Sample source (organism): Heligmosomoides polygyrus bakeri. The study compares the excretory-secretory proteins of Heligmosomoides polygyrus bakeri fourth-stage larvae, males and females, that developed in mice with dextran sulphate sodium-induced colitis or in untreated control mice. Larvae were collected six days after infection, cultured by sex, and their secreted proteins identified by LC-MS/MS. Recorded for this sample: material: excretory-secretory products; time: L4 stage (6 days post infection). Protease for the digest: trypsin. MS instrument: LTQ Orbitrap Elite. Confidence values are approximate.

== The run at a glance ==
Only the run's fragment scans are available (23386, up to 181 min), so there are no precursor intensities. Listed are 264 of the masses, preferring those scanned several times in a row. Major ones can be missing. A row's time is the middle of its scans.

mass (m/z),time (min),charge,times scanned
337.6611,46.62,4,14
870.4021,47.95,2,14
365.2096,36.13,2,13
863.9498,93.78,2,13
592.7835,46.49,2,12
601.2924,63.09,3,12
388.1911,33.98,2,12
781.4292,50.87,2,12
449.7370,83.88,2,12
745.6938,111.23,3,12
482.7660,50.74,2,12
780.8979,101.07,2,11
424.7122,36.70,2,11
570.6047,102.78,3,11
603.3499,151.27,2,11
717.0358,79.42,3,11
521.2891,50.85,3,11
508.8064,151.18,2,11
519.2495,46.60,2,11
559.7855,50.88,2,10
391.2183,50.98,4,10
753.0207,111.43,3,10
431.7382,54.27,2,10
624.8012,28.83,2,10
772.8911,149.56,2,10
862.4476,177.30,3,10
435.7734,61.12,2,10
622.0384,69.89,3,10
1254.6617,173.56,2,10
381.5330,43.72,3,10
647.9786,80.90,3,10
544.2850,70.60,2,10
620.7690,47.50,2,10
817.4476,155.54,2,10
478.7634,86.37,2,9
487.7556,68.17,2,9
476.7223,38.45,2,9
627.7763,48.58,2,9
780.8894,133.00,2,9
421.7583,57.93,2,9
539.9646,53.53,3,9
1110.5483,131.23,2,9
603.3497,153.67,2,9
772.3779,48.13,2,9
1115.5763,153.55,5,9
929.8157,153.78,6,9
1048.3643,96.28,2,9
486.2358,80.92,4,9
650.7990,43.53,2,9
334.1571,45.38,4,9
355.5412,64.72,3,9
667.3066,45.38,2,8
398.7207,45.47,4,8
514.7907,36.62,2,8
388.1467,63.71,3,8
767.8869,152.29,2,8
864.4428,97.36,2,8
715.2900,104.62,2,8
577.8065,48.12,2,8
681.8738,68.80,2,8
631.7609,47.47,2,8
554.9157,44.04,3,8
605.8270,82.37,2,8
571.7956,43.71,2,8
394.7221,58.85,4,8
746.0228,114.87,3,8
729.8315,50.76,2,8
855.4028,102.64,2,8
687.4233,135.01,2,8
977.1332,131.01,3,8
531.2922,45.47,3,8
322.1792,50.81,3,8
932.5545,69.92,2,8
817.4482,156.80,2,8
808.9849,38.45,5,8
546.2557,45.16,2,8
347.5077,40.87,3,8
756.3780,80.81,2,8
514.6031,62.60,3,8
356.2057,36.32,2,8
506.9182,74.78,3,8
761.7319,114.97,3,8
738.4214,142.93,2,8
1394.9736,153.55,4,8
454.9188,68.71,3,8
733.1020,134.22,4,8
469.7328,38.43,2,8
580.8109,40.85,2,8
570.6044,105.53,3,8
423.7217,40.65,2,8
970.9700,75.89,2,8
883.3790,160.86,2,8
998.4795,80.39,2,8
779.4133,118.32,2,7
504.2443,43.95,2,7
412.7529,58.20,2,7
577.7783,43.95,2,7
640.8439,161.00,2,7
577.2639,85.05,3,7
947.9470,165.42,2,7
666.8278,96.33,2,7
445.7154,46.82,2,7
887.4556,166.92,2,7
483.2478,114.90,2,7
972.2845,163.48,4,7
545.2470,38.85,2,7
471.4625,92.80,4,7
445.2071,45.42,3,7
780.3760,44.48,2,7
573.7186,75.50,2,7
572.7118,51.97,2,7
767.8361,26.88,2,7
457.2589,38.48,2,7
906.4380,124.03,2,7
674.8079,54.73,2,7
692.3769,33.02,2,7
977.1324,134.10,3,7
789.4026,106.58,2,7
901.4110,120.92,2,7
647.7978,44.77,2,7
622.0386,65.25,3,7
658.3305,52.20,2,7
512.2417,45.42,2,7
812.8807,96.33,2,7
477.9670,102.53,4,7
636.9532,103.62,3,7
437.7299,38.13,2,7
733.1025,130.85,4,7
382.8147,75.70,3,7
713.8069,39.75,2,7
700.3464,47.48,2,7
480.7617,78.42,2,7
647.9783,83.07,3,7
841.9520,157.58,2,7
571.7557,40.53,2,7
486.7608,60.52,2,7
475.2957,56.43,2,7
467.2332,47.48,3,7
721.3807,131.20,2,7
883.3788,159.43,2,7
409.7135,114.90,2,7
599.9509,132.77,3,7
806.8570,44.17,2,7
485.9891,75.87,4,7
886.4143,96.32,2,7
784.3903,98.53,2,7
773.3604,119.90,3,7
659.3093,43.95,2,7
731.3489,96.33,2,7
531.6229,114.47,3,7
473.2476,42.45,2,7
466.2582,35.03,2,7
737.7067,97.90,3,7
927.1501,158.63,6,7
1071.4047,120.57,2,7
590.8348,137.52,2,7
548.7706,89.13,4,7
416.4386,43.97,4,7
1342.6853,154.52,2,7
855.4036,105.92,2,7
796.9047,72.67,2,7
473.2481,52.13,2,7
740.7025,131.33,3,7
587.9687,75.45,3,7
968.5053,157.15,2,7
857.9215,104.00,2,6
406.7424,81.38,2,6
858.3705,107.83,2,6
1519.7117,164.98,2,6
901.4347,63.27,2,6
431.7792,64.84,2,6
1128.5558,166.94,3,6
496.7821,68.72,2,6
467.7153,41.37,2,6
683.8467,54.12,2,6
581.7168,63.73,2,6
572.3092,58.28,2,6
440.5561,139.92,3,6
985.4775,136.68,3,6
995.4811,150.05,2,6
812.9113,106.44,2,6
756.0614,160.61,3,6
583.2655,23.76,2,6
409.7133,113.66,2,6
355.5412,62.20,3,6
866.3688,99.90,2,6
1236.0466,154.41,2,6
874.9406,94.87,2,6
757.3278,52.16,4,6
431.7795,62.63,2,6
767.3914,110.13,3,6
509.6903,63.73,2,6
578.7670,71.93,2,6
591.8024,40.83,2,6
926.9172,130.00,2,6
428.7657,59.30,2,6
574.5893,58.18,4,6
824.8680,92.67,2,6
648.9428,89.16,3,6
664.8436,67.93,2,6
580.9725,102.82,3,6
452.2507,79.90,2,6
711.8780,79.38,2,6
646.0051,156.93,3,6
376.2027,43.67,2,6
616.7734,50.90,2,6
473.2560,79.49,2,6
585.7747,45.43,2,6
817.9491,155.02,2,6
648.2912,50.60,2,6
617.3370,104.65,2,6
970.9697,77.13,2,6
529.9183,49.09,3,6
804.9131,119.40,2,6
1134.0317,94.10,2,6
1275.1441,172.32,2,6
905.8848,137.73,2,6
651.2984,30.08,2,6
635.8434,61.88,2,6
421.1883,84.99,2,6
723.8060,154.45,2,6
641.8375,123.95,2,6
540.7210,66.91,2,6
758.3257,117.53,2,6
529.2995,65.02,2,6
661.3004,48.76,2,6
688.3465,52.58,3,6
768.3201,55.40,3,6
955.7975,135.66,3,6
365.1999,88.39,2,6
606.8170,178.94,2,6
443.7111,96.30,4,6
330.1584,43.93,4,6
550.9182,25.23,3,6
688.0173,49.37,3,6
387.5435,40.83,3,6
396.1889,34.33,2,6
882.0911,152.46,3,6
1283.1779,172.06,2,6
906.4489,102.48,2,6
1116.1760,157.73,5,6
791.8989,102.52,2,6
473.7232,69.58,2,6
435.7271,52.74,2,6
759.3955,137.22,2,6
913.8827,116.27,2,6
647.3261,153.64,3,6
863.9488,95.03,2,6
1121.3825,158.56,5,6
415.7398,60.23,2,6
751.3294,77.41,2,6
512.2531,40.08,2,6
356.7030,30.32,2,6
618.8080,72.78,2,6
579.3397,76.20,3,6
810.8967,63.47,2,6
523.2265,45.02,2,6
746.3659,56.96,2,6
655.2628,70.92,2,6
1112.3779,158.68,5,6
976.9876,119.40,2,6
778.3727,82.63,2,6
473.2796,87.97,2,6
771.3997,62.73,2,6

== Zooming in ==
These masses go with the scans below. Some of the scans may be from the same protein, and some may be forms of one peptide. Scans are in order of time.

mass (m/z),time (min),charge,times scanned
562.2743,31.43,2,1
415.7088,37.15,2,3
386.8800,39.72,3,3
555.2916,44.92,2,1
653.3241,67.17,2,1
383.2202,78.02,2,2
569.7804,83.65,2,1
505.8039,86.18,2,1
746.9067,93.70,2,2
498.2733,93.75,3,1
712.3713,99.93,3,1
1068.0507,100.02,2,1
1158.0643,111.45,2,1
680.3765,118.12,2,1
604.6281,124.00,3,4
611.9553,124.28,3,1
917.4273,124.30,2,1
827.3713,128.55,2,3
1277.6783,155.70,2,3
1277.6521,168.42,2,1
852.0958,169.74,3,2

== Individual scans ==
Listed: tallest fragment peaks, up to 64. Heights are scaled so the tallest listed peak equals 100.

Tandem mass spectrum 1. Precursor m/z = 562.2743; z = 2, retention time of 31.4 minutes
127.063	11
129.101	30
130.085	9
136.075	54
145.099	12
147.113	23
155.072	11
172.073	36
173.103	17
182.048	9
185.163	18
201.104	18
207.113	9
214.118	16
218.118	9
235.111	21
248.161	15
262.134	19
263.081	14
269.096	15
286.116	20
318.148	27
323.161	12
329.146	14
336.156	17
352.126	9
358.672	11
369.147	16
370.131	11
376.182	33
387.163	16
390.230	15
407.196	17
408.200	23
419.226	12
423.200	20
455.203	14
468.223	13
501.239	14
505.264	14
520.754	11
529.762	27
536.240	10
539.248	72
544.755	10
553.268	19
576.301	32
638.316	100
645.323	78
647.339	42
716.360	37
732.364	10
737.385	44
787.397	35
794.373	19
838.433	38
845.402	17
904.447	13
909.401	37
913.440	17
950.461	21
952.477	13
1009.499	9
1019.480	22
Ranked matches:
  ATYAAPEAGSGK isolated at M+1 (99%)
Fragment annotation: 129.101 y1-H2O; 130.085 y1-NH3; 136.075 imm. Y; 145.099 a2; 147.113 y1; 318.148 b3-H2O; 336.156 b3; 407.196 b4; 419.226 y5; 553.268 p-NH3^2; 645.323 y7; 716.360 y8; 787.397 y9; 950.461 y10

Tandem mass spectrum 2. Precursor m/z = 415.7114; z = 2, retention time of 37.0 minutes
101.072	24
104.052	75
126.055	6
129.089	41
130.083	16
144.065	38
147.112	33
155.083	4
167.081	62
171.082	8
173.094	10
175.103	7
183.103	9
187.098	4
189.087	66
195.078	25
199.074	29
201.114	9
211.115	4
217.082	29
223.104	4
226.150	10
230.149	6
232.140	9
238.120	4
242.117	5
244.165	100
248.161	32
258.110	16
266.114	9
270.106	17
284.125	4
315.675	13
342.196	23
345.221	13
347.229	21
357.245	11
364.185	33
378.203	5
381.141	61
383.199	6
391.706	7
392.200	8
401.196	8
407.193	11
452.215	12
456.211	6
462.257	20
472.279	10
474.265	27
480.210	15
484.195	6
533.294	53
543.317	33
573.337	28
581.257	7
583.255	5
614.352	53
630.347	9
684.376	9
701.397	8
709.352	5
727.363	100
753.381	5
Ranked matches:
  DTAADIPK (90%)
Fragment annotation: 147.112 y1; 189.087 a2; 199.074 b2-H2O; 217.082 b2; 244.165 y2; 258.110 int. AAD; 270.106 b3-H2O; 357.245 y3; 472.279 y4; 543.317 y5; 614.352 y6

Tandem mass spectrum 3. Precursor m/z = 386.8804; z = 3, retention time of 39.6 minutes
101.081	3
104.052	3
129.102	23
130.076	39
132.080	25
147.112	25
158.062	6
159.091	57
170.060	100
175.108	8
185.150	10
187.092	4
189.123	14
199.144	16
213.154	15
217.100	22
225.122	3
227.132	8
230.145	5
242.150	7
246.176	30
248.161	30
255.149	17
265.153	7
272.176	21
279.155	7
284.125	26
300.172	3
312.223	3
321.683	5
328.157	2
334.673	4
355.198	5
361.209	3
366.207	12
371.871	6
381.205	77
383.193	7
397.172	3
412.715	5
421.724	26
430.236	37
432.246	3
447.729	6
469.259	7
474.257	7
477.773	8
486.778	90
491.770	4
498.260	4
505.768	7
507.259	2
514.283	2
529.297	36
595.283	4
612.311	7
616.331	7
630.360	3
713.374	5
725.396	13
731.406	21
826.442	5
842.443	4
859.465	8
Ranked matches:
  WLQTRPETK (99%)
Fragment annotation: 129.102 y1-H2O; 147.112 y1; 159.091 imm. W; 242.150 int. LQ; 248.161 y2; 272.176 a2; 300.172 b2; 366.207 y6^2; 381.205 p-NH3^3; 421.724 y7-NH3^2; 430.236 y7^2; 447.729 b7-NH3^2; 474.257 y4; 477.773 y8-H2O^2; 486.778 y8^2; 630.360 y5; 731.406 y6; 842.443 y7-NH3; 859.465 y7

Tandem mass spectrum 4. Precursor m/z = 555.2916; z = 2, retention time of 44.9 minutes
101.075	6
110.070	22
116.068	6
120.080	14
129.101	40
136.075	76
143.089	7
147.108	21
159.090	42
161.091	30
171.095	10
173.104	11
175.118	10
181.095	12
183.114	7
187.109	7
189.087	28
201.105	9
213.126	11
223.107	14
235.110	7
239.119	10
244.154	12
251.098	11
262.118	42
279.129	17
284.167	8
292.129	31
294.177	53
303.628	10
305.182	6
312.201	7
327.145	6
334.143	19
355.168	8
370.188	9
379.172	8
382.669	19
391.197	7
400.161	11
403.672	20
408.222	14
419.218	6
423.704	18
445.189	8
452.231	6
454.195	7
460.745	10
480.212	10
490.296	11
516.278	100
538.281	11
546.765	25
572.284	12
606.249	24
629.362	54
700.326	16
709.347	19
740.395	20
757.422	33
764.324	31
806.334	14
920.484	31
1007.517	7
Ranked matches:
  TSYQLPNSAK isolated at M+1 (90%)
Fragment annotation: 129.101 y1-H2O; 136.075 imm. Y; 161.091 a2; 189.087 b2; 305.182 y3; 334.143 b3-H2O; 452.231 y8-NH3^2; 460.745 y8^2; 480.212 b4; 516.278 y5; 629.362 y6; 740.395 y7-NH3; 757.422 y7; 920.484 y8; 1007.517 y9

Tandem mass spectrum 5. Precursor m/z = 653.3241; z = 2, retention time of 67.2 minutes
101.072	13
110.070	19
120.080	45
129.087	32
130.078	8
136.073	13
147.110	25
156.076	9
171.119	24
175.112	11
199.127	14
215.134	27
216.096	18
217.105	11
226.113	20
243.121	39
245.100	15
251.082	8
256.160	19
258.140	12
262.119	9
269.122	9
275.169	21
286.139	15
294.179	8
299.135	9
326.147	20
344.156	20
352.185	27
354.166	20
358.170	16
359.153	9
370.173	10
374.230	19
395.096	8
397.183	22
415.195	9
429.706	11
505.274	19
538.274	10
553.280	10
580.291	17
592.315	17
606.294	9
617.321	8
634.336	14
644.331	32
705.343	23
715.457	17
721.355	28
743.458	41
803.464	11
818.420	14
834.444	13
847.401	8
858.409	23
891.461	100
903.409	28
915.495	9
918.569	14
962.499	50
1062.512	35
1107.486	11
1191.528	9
Ranked matches:
  GANTAGLESMVQK (99%)
Fragment annotation: 101.072 a2; 147.110 y1; 258.140 y2-NH3; 275.169 y2; 326.147 b4-H2O; 344.156 b4; 358.170 int. ANTA; 397.183 b5-H2O; 415.195 b5; 505.274 y4; 580.291 y11-H2O^2; 592.315 y5; 644.331 p-H2O^2; 721.355 y6; 834.444 y7; 891.461 y8; 962.499 y9

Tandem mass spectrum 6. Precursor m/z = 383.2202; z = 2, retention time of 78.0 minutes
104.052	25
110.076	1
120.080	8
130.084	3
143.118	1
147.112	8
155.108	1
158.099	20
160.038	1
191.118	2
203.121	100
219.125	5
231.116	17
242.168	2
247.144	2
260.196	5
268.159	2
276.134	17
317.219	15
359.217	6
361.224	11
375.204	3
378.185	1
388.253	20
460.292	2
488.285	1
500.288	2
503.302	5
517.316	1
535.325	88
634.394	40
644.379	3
Ranked matches:
  MVFAGLK (80%)
  MVFAGIK (15%)
Mass alone cannot separate the I and L versions.
Fragment annotation, assuming the first: 104.052 imm. M; 120.080 imm. F; 130.084 y1-NH3; 147.112 y1; 203.121 a2; 231.116 b2; 247.144 int. VF; 260.196 y2; 276.134 int. FAG; 317.219 y3; 375.204 int. VFAG; 378.185 b3; 388.253 y4; 535.325 y5; 634.394 y6

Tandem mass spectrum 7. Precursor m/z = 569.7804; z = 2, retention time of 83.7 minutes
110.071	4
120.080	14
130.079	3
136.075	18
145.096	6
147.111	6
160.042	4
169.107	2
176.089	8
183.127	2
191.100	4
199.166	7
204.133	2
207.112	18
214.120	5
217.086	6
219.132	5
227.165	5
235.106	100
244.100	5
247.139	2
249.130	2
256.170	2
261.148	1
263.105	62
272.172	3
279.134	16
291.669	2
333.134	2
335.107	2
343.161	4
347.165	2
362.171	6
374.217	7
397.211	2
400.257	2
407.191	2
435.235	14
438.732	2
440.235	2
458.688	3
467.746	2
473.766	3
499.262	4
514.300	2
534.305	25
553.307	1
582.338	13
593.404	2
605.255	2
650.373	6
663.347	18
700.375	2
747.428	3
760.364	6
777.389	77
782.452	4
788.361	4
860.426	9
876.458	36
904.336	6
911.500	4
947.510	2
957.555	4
Ranked matches:
  DFVNEVRPY (99%)
Fragment annotation: 120.080 imm. F; 136.075 imm. Y; 214.120 int. VN; 235.106 a2; 263.105 b2; 279.134 y2; 343.161 int. VNE; 362.171 b3; 435.235 y3; 438.732 y7^2; 499.262 int. NEVR; 534.305 y4; 605.255 b5; 663.347 y5; 760.364 y6-NH3; 777.389 y6; 860.426 b7; 876.458 y7

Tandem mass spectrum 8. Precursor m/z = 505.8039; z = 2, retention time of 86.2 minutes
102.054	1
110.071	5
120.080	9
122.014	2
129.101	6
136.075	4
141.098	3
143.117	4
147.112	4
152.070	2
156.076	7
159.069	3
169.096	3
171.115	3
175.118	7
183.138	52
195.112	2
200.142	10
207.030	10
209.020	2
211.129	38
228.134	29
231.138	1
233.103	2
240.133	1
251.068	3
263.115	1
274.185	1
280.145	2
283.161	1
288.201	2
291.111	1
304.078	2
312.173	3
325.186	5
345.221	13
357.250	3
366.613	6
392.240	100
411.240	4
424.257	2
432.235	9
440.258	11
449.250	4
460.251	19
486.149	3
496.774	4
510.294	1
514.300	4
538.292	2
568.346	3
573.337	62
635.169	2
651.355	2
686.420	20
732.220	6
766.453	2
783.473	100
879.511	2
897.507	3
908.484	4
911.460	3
Ranked matches:
  LNPIIDAVR (99%)
Fragment annotation: 175.118 y1; 200.142 a2; 228.134 b2; 274.185 y2; 325.186 b3; 345.221 y3; 392.240 y7^2; 440.258 y8-H2O^2; 460.251 y4; 510.294 int. PIIDA; 573.337 y5; 686.420 y6; 766.453 y7-NH3; 783.473 y7; 879.511 y8-H2O; 897.507 y8

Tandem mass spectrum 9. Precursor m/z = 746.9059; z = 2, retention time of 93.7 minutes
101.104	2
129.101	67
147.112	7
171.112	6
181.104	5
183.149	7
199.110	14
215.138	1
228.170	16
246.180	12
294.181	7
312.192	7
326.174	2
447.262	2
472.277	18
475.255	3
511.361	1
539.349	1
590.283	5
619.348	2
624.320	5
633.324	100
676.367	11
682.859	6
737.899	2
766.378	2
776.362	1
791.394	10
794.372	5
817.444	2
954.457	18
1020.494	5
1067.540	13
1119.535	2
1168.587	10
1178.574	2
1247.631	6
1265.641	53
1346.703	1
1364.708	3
Ranked matches:
  KVPTLYDGFPEVK (99%)
Fragment annotation: 129.101 y1-H2O; 147.112 y1; 171.112 int. PT-CO; 199.110 int. PT; 215.138 int. TL; 228.170 b2; 246.180 y2; 294.181 int. PTL-H2O; 312.192 int. PTL; 472.277 y4; 475.255 int. PTLY; 590.283 int. PTLYD; 619.348 y5; 624.320 b11^2; 633.324 y11^2; 676.367 y6; 682.859 y12^2; 737.899 p-H2O^2; 791.394 y7; 817.444 b7; 954.457 y8; 1067.540 y9; 1168.587 y10; 1247.631 b11; 1265.641 y11; 1346.703 b12; 1364.708 y12

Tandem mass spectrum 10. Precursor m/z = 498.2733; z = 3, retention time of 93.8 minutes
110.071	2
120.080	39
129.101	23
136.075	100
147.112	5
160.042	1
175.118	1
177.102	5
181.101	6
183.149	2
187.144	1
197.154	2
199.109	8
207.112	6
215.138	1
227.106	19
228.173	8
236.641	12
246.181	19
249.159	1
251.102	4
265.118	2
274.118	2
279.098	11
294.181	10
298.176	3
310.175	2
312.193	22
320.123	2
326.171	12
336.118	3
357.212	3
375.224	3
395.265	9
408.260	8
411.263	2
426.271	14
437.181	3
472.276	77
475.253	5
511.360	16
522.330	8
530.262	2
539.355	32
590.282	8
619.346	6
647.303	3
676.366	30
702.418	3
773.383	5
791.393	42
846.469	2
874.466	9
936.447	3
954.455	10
The same neutral mass as scan 9, in a different charge state and at about the same time. Shared peaks include that scan's b2, y1, y2, y4, y5, y6, y7 and y8.
Ranked matches:
  KVPTLYDGFPEVK (99%)
Fragment annotation: 120.080 imm. F; 129.101 y1-H2O; 136.075 imm. Y; 147.112 y1; 187.144 int. TL-CO; 199.109 int. PT; 215.138 int. TL; 228.173 b2; 236.641 y4^2; 246.181 y2; 251.102 int. YD-CO; 279.098 int. YD; 294.181 int. PTL-H2O; 298.176 int. VPT; 310.175 y5^2; 312.193 int. PTL; 320.123 int. DGF; 326.171 int. PEV; 336.118 int. YDG; 357.212 y3-H2O; 375.224 y3; 408.260 b4-H2O; 426.271 b4; 472.276 y4; 475.253 int. PTLY; 511.360 a5; 522.330 b5-NH3; 539.355 b5; 590.282 int. PTLYD; 619.346 y5; 647.303 int. PTLYDG; 676.366 y6; 702.418 b6; 773.383 y7-H2O; 791.393 y7; 846.469 a8; 874.466 b8; 936.447 y8-H2O; 954.455 y8

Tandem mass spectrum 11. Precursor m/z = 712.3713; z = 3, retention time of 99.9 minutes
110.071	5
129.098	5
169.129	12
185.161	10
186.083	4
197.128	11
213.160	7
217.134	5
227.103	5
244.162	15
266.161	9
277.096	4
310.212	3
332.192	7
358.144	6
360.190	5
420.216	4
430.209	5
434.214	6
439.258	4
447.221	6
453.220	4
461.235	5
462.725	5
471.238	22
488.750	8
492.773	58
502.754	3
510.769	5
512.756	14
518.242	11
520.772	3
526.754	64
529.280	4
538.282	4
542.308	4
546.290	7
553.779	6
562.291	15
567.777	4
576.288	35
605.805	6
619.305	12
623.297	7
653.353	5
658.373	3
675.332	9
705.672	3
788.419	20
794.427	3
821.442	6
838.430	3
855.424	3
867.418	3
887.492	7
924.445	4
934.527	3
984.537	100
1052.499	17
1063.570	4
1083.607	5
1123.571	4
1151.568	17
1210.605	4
Ranked matches:
  HKPEMPFGQVPVLEVDGQK (99%)
Fragment annotation: 110.071 imm. H; 197.128 int. VP; 227.103 int. PE; 266.161 b2; 310.212 int. PVL; 332.192 y3; 358.144 int. PEM; 430.209 int. PFGQ; 434.214 b7^2; 439.258 int. PVLE; 447.221 y4; 462.725 b8^2; 492.773 y9^2; 518.242 b9-NH3^2; 526.754 b9^2; 529.280 int. PFGQV; 542.308 y10^2; 546.290 y5; 567.777 b10-NH3^2; 576.288 b10^2; 623.297 b5; 653.353 int. PVLEVD; 675.332 y6; 788.419 y7; 867.418 b7; 887.492 y8; 924.445 b8; 984.537 y9; 1052.499 b9; 1083.607 y10; 1123.571 a10; 1151.568 b10
Probable co-eluting peptide: IVM(+15.99)ELYSDIVPK [z=2] - 213.160 b2; 821.442 y7; 934.527 y8; 1063.570 y9; 1210.605 y10

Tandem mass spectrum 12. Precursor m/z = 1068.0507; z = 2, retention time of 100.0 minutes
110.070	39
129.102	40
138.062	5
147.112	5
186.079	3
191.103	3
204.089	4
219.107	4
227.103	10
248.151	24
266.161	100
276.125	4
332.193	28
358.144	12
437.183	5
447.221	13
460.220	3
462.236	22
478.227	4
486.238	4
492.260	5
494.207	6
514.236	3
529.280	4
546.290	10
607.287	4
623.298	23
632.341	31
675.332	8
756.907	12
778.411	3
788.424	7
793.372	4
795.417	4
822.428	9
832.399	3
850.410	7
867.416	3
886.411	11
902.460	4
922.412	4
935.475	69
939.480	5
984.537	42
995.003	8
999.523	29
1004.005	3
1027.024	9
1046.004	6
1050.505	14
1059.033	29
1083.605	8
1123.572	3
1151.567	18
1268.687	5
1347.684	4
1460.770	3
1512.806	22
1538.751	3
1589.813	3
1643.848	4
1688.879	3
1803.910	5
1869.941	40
The same neutral mass as scan 11, at another charge and at about the same time. Recurring here: scan 11's b7, b10, y3, y4, y5, y6, y9 and y10.
Ranked matches:
  HKPEMPFGQVPVLEVDGQK (99%)
Fragment annotation: 110.070 imm. H; 129.102 y1-H2O; 147.112 y1; 227.103 int. PE; 248.151 b2-H2O; 266.161 b2; 332.193 y3; 358.144 int. PEM; 447.221 y4; 486.238 int. KPEM; 492.260 b4; 529.280 int. PFGQV; 546.290 y5; 623.298 b5; 675.332 y6; 756.907 y14^2; 795.417 b14^2; 822.428 y15^2; 867.416 b7; 902.460 b16^2; 935.475 y17^2; 984.537 y9; 995.003 b18^2; 999.523 y18^2; 1083.605 y10; 1123.572 a10; 1151.567 b10; 1268.687 y12; 1347.684 b12; 1460.770 b13; 1512.806 y14; 1589.813 b14; 1643.848 y15; 1688.879 b15; 1803.910 b16; 1869.941 y17

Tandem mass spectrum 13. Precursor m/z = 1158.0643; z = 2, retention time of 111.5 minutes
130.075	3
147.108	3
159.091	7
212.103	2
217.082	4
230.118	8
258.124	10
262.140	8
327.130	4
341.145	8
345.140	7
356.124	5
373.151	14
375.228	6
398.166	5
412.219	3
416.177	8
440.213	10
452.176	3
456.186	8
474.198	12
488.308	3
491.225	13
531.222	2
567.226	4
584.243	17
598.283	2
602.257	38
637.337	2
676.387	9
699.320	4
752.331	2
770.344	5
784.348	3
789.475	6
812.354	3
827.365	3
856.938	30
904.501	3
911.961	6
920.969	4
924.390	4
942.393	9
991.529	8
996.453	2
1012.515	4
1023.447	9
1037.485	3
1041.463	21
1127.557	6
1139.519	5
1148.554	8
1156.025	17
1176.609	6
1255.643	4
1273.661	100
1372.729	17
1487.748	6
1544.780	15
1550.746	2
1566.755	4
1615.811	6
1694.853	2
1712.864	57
Ranked matches:
  WADTQPAGDVPGQSDITSLIDK isolated at M+1 (98%)
Fragment annotation: 159.091 imm. W; 217.082 int. DT; 258.124 b2; 262.140 y2; 327.130 int. DTQ-H2O; 341.145 int. PAGD; 345.140 int. DTQ; 373.151 b3; 375.228 y3; 416.177 int. ADTQ; 440.213 int. PAGDV; 456.186 b4-H2O; 474.198 b4; 488.308 y4; 584.243 b5-H2O; 598.283 int. PGQSDI; 602.257 b5; 637.337 y12^2; 676.387 y6; 752.331 b7-H2O; 770.344 b7; 789.475 y7; 827.365 b8; 856.938 y17^2; 904.501 y8; 911.961 y18-H2O^2; 920.969 y18^2; 924.390 b9-H2O; 942.393 b9; 991.529 y9; 1023.447 b10-H2O; 1041.463 b10; 1148.554 p-H2O^2; 1176.609 y11; 1255.643 y12-H2O; 1273.661 y12; 1372.729 y13; 1487.748 y14; 1544.780 y15; 1615.811 y16; 1694.853 y17-H2O; 1712.864 y17

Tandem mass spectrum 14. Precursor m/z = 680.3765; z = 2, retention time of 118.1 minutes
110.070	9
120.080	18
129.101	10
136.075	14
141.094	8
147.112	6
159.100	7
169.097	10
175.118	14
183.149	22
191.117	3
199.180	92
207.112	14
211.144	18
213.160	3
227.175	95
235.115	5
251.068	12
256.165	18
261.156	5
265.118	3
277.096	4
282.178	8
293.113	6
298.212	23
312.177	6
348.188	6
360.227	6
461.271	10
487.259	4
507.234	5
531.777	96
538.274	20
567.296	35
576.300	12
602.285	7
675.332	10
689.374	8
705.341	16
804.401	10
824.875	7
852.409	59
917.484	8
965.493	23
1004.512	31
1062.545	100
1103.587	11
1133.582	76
Ranked matches:
  IIAPIFEDLSNK (99%)
Fragment annotation: 120.080 imm. F; 129.101 y1-H2O; 147.112 y1; 169.097 int. AP; 183.149 int. PI-CO; 199.180 a2; 211.144 int. PI; 227.175 b2; 261.156 y2; 298.212 b3; 348.188 y3; 461.271 y4; 531.777 y9^2; 567.296 y10^2; 576.300 y5; 602.285 int. PIFED; 705.341 y6; 852.409 y7; 965.493 y8; 1062.545 y9; 1133.582 y10

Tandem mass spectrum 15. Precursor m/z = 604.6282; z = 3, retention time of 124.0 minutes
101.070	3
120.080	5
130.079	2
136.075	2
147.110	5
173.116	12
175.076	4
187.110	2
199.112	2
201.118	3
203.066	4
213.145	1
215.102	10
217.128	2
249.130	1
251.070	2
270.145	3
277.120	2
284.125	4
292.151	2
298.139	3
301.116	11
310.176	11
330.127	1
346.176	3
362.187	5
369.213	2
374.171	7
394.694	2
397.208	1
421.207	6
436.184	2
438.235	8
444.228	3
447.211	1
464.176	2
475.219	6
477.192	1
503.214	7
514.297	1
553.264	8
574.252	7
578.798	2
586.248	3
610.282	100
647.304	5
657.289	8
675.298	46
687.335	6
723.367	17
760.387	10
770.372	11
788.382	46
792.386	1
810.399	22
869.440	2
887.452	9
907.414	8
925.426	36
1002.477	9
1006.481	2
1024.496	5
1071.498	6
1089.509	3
Ranked matches:
  TPFEEALVDSIGDQYK (99%)
Fragment annotation: 101.070 imm. Q; 120.080 imm. F; 136.075 imm. Y; 147.110 y1; 203.066 int. DS; 215.102 int. VD; 277.120 int. FE; 301.116 int. GDQ; 310.176 y2; 330.127 int. EEA; 346.176 b3; 362.187 y6^2; 374.171 int. PFE; 421.207 y3-NH3; 438.235 y3; 464.176 int. GDQY; 475.219 b4; 503.214 int. PFEE; 553.264 y4; 574.252 int. PFEEA; 586.248 b5-H2O; 610.282 y5; 647.304 a6; 657.289 b6-H2O; 675.298 b6; 687.335 int. PFEEAL; 723.367 y6; 760.387 a7; 770.372 b7-H2O; 788.382 b7; 792.386 y7-H2O; 810.399 y7; 869.440 b8-H2O; 887.452 b8; 907.414 y8-H2O; 925.426 y8; 1002.477 b9; 1006.481 y9-H2O; 1024.496 y9; 1071.498 b10-H2O; 1089.509 b10

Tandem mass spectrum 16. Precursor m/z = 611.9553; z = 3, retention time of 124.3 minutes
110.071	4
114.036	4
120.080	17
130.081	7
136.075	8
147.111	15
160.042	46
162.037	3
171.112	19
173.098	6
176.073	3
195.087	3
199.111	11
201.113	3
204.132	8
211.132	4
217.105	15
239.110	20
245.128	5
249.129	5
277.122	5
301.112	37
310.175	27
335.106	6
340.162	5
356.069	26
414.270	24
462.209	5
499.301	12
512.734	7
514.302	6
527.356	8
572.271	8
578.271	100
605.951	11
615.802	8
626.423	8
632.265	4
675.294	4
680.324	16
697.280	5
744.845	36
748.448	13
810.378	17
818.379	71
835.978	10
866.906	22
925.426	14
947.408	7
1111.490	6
Compared with scan 15, this peptide measures about 21.98 Da heavier. Shared peaks include scan 15's y1, y2 and y8. Moved by the same mass: that scan's b6 to 697.280, b10 to 1111.490.
Ranked matches:
  TPFEEALVDSIGDQYK with a sodium ion in place of a proton (+21.982 Da); the site is not settled (90%)
Fragment annotation: 120.080 imm. F; 136.075 imm. Y; 147.111 y1; 171.112 a2; 245.128 int. PF; 301.112 int. GDQ; 310.175 y2; 578.271 y15^3; 605.951 p-H2O^3; 680.324 y12^2; 697.280 b6; 744.845 y13^2; 818.379 y14^2; 866.906 y15^2; 925.426 y8; 1111.490 b10

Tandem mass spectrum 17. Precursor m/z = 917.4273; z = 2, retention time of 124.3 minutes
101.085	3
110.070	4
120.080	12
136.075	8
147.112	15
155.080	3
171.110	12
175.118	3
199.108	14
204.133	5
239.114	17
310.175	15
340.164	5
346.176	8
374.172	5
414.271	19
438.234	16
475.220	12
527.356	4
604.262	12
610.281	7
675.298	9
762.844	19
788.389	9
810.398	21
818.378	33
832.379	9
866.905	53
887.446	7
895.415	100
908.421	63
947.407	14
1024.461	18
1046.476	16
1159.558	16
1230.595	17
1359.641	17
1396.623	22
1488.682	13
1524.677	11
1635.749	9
The same neutral mass as scan 16, at another charge and at about the same time. A modification may sit on another residue here, which would move the fragments between the two sites. Shared peaks include that scan's y1, y2, y14^2 and y15^2.
Ranked matches:
  TPFEEALVDSIGDQYK and a sodium ion in place of a proton (+21.982 Da), position not fixed by the fragments (90%)
Fragment annotation: 120.080 imm. F; 136.075 imm. Y; 147.112 y1; 171.110 a2; 199.108 b2; 310.175 y2; 346.176 b3; 374.172 int. PFE; 438.234 y3; 475.220 b4; 604.262 b5; 610.281 y5; 675.298 b6; 788.389 b7; 810.398 y7; 818.378 y14^2; 866.905 y15^2; 887.446 b8; 908.421 p-H2O^2; 947.407 y8; 1024.461 b9; 1046.476 y9; 1159.558 y10; 1230.595 y11; 1359.641 y12; 1396.623 b13; 1488.682 y13; 1524.677 b14; 1635.749 y14

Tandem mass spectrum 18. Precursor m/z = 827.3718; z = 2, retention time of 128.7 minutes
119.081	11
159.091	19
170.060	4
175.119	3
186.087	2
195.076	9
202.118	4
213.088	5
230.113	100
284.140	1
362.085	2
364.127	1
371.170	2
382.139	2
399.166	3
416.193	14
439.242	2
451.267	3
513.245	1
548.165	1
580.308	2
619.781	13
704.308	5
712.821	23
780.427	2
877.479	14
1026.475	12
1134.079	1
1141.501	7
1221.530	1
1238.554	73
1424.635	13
Ranked matches:
  TQWPDC(+45.99)PSLEYIR (99%)
Fragment annotation: 159.091 imm. W; 175.119 y1; 202.118 a2; 213.088 b2-NH3; 230.113 b2; 284.140 int. WP; 362.085 int. PDC(+45.99); 399.166 b3-NH3; 416.193 b3; 439.242 y7^2; 451.267 y3; 513.245 b4; 548.165 int. WPDC(+45.99); 580.308 y4; 619.781 y10^2; 704.308 y11-NH3^2; 712.821 y11^2; 780.427 y6; 877.479 y7; 1026.475 y8; 1141.501 y9; 1221.530 y10-NH3; 1238.554 y10; 1424.635 y11

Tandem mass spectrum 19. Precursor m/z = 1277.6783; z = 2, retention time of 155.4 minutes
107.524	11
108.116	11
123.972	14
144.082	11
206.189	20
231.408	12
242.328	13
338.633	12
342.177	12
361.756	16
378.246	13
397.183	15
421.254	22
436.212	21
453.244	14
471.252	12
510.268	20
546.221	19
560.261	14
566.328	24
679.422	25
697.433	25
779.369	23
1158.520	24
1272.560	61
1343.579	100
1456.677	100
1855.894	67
Ranked matches: not identified

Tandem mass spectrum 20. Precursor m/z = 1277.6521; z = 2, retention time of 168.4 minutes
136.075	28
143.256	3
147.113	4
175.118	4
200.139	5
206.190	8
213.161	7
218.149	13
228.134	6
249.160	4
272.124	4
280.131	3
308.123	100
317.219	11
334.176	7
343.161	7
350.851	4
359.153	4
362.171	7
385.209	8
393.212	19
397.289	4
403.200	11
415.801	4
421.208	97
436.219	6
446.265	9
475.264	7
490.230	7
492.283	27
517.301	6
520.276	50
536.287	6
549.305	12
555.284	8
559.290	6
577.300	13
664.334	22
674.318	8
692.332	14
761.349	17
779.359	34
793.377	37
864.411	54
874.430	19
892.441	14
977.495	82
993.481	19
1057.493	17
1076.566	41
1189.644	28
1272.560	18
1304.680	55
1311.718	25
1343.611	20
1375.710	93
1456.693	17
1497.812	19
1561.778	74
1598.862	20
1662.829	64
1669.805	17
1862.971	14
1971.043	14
Ranked matches:
  SGYLVGDSLTWADLVLAEM(+15.99)AEVAK (90%)
Fragment annotation: 136.075 imm. Y; 147.113 y1; 200.139 y2-H2O; 213.161 int. LV; 218.149 y2; 272.124 int. VGD; 280.131 a3; 308.123 b3; 317.219 y3; 334.176 int. GYL; 385.209 int. LVGD; 393.212 a4; 403.200 b4-H2O; 421.208 b4; 446.265 y4; 492.283 a5; 517.301 y5; 520.276 b5; 549.305 a6; 559.290 b6-H2O; 577.300 b6; 664.334 y6; 674.318 b7-H2O; 692.332 b7; 761.349 b8-H2O; 779.359 b8; 793.377 y7; 864.411 y8; 874.430 b9-H2O; 892.441 b9; 977.495 y9; 993.481 b10; 1076.566 y10; 1189.644 y11; 1304.680 y12; 1311.718 y13-CH4SO; 1375.710 y13; 1561.778 y14; 1662.829 y15; 1862.971 y17

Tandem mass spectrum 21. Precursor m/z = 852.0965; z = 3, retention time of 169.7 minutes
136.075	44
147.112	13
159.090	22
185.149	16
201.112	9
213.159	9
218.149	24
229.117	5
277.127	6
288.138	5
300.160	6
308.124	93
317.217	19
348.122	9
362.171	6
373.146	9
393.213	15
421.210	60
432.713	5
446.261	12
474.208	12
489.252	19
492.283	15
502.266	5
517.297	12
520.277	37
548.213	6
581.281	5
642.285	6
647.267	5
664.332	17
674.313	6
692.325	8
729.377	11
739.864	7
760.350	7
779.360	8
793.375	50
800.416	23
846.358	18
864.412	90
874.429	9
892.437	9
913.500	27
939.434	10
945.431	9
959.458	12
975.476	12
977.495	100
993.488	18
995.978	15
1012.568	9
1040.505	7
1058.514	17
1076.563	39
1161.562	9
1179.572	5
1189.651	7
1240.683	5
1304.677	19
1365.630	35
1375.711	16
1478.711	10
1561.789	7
Same neutral mass as scan 20, at another charge. Recurring here: that scan's y7, y8, y9, y10, y11, y12, y13 and y14.
Ranked matches:
  SGYLVGDSLTWADLVLAEM(+15.99)AEVAK (99%)
Fragment annotation: 136.075 imm. Y; 147.112 y1; 159.090 imm. W; 213.159 int. LV; 218.149 y2; 229.117 int. DL; 308.124 b3; 317.217 y3; 348.122 int. AEM(+15.99); 393.213 a4; 421.210 b4; 432.713 y8^2; 446.261 y4; 489.252 y9^2; 492.283 a5; 502.266 b5-H2O; 517.297 y5; 520.277 b5; 664.332 y6; 674.313 b7-H2O; 692.325 b7; 729.377 y7-CH4SO; 779.360 b8; 793.375 y7; 800.416 y8-CH4SO; 864.412 y8; 874.429 b9-H2O; 892.437 b9; 913.500 y9-CH4SO; 975.476 b10-H2O; 977.495 y9; 993.488 b10; 1012.568 y10-CH4SO; 1076.563 y10; 1161.562 b11-H2O; 1179.572 b11; 1189.651 y11; 1240.683 y12-CH4SO; 1304.677 y12; 1365.630 b13; 1375.711 y13; 1478.711 b14; 1561.789 y14

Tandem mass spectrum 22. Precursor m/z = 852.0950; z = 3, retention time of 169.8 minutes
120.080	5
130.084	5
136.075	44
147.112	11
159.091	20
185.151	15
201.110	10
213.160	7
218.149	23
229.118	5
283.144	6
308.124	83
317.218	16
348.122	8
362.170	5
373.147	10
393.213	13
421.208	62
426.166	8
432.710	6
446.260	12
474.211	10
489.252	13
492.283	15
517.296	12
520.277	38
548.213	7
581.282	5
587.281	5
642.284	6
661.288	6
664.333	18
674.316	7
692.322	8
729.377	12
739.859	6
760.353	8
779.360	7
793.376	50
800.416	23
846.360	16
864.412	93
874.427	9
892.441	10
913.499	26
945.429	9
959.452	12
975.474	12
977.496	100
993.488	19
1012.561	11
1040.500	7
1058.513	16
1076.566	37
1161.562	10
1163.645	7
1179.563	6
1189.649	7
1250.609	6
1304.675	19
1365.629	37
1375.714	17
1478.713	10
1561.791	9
Same precursor as scan 21 and at about the same time. Recurring here: that scan's y8^2, y9, y9^2, y10, y11, y12, y13 and y14.
Ranked matches:
  SGYLVGDSLTWADLVLAEM(+15.99)AEVAK (99%)
Fragment annotation: 130.084 y1-NH3; 136.075 imm. Y; 147.112 y1; 159.091 imm. W; 213.160 int. LV; 218.149 y2; 229.118 int. DL; 308.124 b3; 317.218 y3; 348.122 int. AEM(+15.99); 373.147 int. WAD; 393.213 a4; 421.208 b4; 432.710 y8^2; 446.260 y4; 489.252 y9^2; 492.283 a5; 517.296 y5; 520.277 b5; 664.333 y6; 674.316 b7-H2O; 692.322 b7; 729.377 y7-CH4SO; 779.360 b8; 793.376 y7; 800.416 y8-CH4SO; 864.412 y8; 874.427 b9-H2O; 892.441 b9; 913.499 y9-CH4SO; 975.474 b10-H2O; 977.496 y9; 993.488 b10; 1012.561 y10-CH4SO; 1076.566 y10; 1161.562 b11-H2O; 1179.563 b11; 1189.649 y11; 1250.609 b12; 1304.675 y12; 1365.629 b13; 1375.714 y13; 1478.713 b14; 1561.791 y14

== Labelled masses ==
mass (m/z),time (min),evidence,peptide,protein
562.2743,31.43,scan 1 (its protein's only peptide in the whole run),ATYAAPEAGSGK isolated at M+1,N-acetyltransferase domain-containing protein (A0A183FRT4) (rests on one peptide)
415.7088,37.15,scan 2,DTAADIPK,Pept_C1 domain-containing protein (A0A183GN22)
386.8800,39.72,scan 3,WLQTRPETK,glutathione transferase (A0A183FRS1)
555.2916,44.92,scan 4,TSYQLPNSAK isolated at M+1,Pept_C1 domain-containing protein (A0A183GN22)
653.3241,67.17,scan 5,GANTAGLESMVQK,Thioredoxin (A0A183G0L0)
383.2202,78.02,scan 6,MVFAGLK (I or L uncertain),Cytochrome c domain-containing protein (A0A183GUB8)
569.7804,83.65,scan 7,DFVNEVRPY,glutathione transferase (A0A183FRS1)
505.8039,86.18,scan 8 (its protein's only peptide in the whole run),LNPIIDAVR,HGTP_anticodon domain-containing protein (A0A183GPZ9) (rests on one peptide)
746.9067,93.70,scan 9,KVPTLYDGFPEVK,glutathione transferase (A0A183FRS1)
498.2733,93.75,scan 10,KVPTLYDGFPEVK,glutathione transferase (A0A183FRS1)
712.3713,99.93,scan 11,HKPEMPFGQVPVLEVDGQK,glutathione transferase (A0A183FRS1)
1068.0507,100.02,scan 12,HKPEMPFGQVPVLEVDGQK,glutathione transferase (A0A183FRS1)
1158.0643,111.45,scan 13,WADTQPAGDVPGQSDITSLIDK isolated at M+1,Thioredoxin (A0A183G0L0)
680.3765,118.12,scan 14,IIAPIFEDLSNK,Thioredoxin (A0A183G0L0)
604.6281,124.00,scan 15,TPFEEALVDSIGDQYK,glutathione transferase (A0A183FRS1)
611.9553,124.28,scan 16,TPFEEALVDSIGDQYK with a sodium ion in place of a proton (+21.982 Da); the site is not settled,glutathione transferase (A0A183FRS1)
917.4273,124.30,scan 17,TPFEEALVDSIGDQYK with a sodium ion in place of a proton (+21.982 Da); the site is not settled,glutathione transferase (A0A183FRS1)
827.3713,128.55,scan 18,TQWPDC(+45.99)PSLEYIR,Pept_C1 domain-containing protein (A0A183GN22)
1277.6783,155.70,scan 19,unlabelled,-
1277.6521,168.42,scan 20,SGYLVGDSLTWADLVLAEM(+15.99)AEVAK,glutathione transferase (A0A183FRS1)
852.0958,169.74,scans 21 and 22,SGYLVGDSLTWADLVLAEM(+15.99)AEVAK,glutathione transferase (A0A183FRS1)

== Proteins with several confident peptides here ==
- Scans 2, 4 and 18: 3 peptides of Pept_C1 domain-containing protein (HPBE_LOCUS24091, A0A183GN22). These scans cover residues 90-97, 103-115 and 287-296 of its 328 residues.
- Scans 3, 7, 9, 10, 11, 12, 15, 16, 17, 20, 21 and 22: 6 peptides of glutathione transferase (HPBE_LOCUS10559, A0A183FRS1). These scans cover residues 42-60, 81-105, 145-181 and 196-204 of its 205 residues.
- Scans 5, 13 and 14: 3 peptides of Thioredoxin (HPBE_LOCUS14639, A0A183G0L0). These scans cover residues 38-49 and 94-128 of its 279 residues.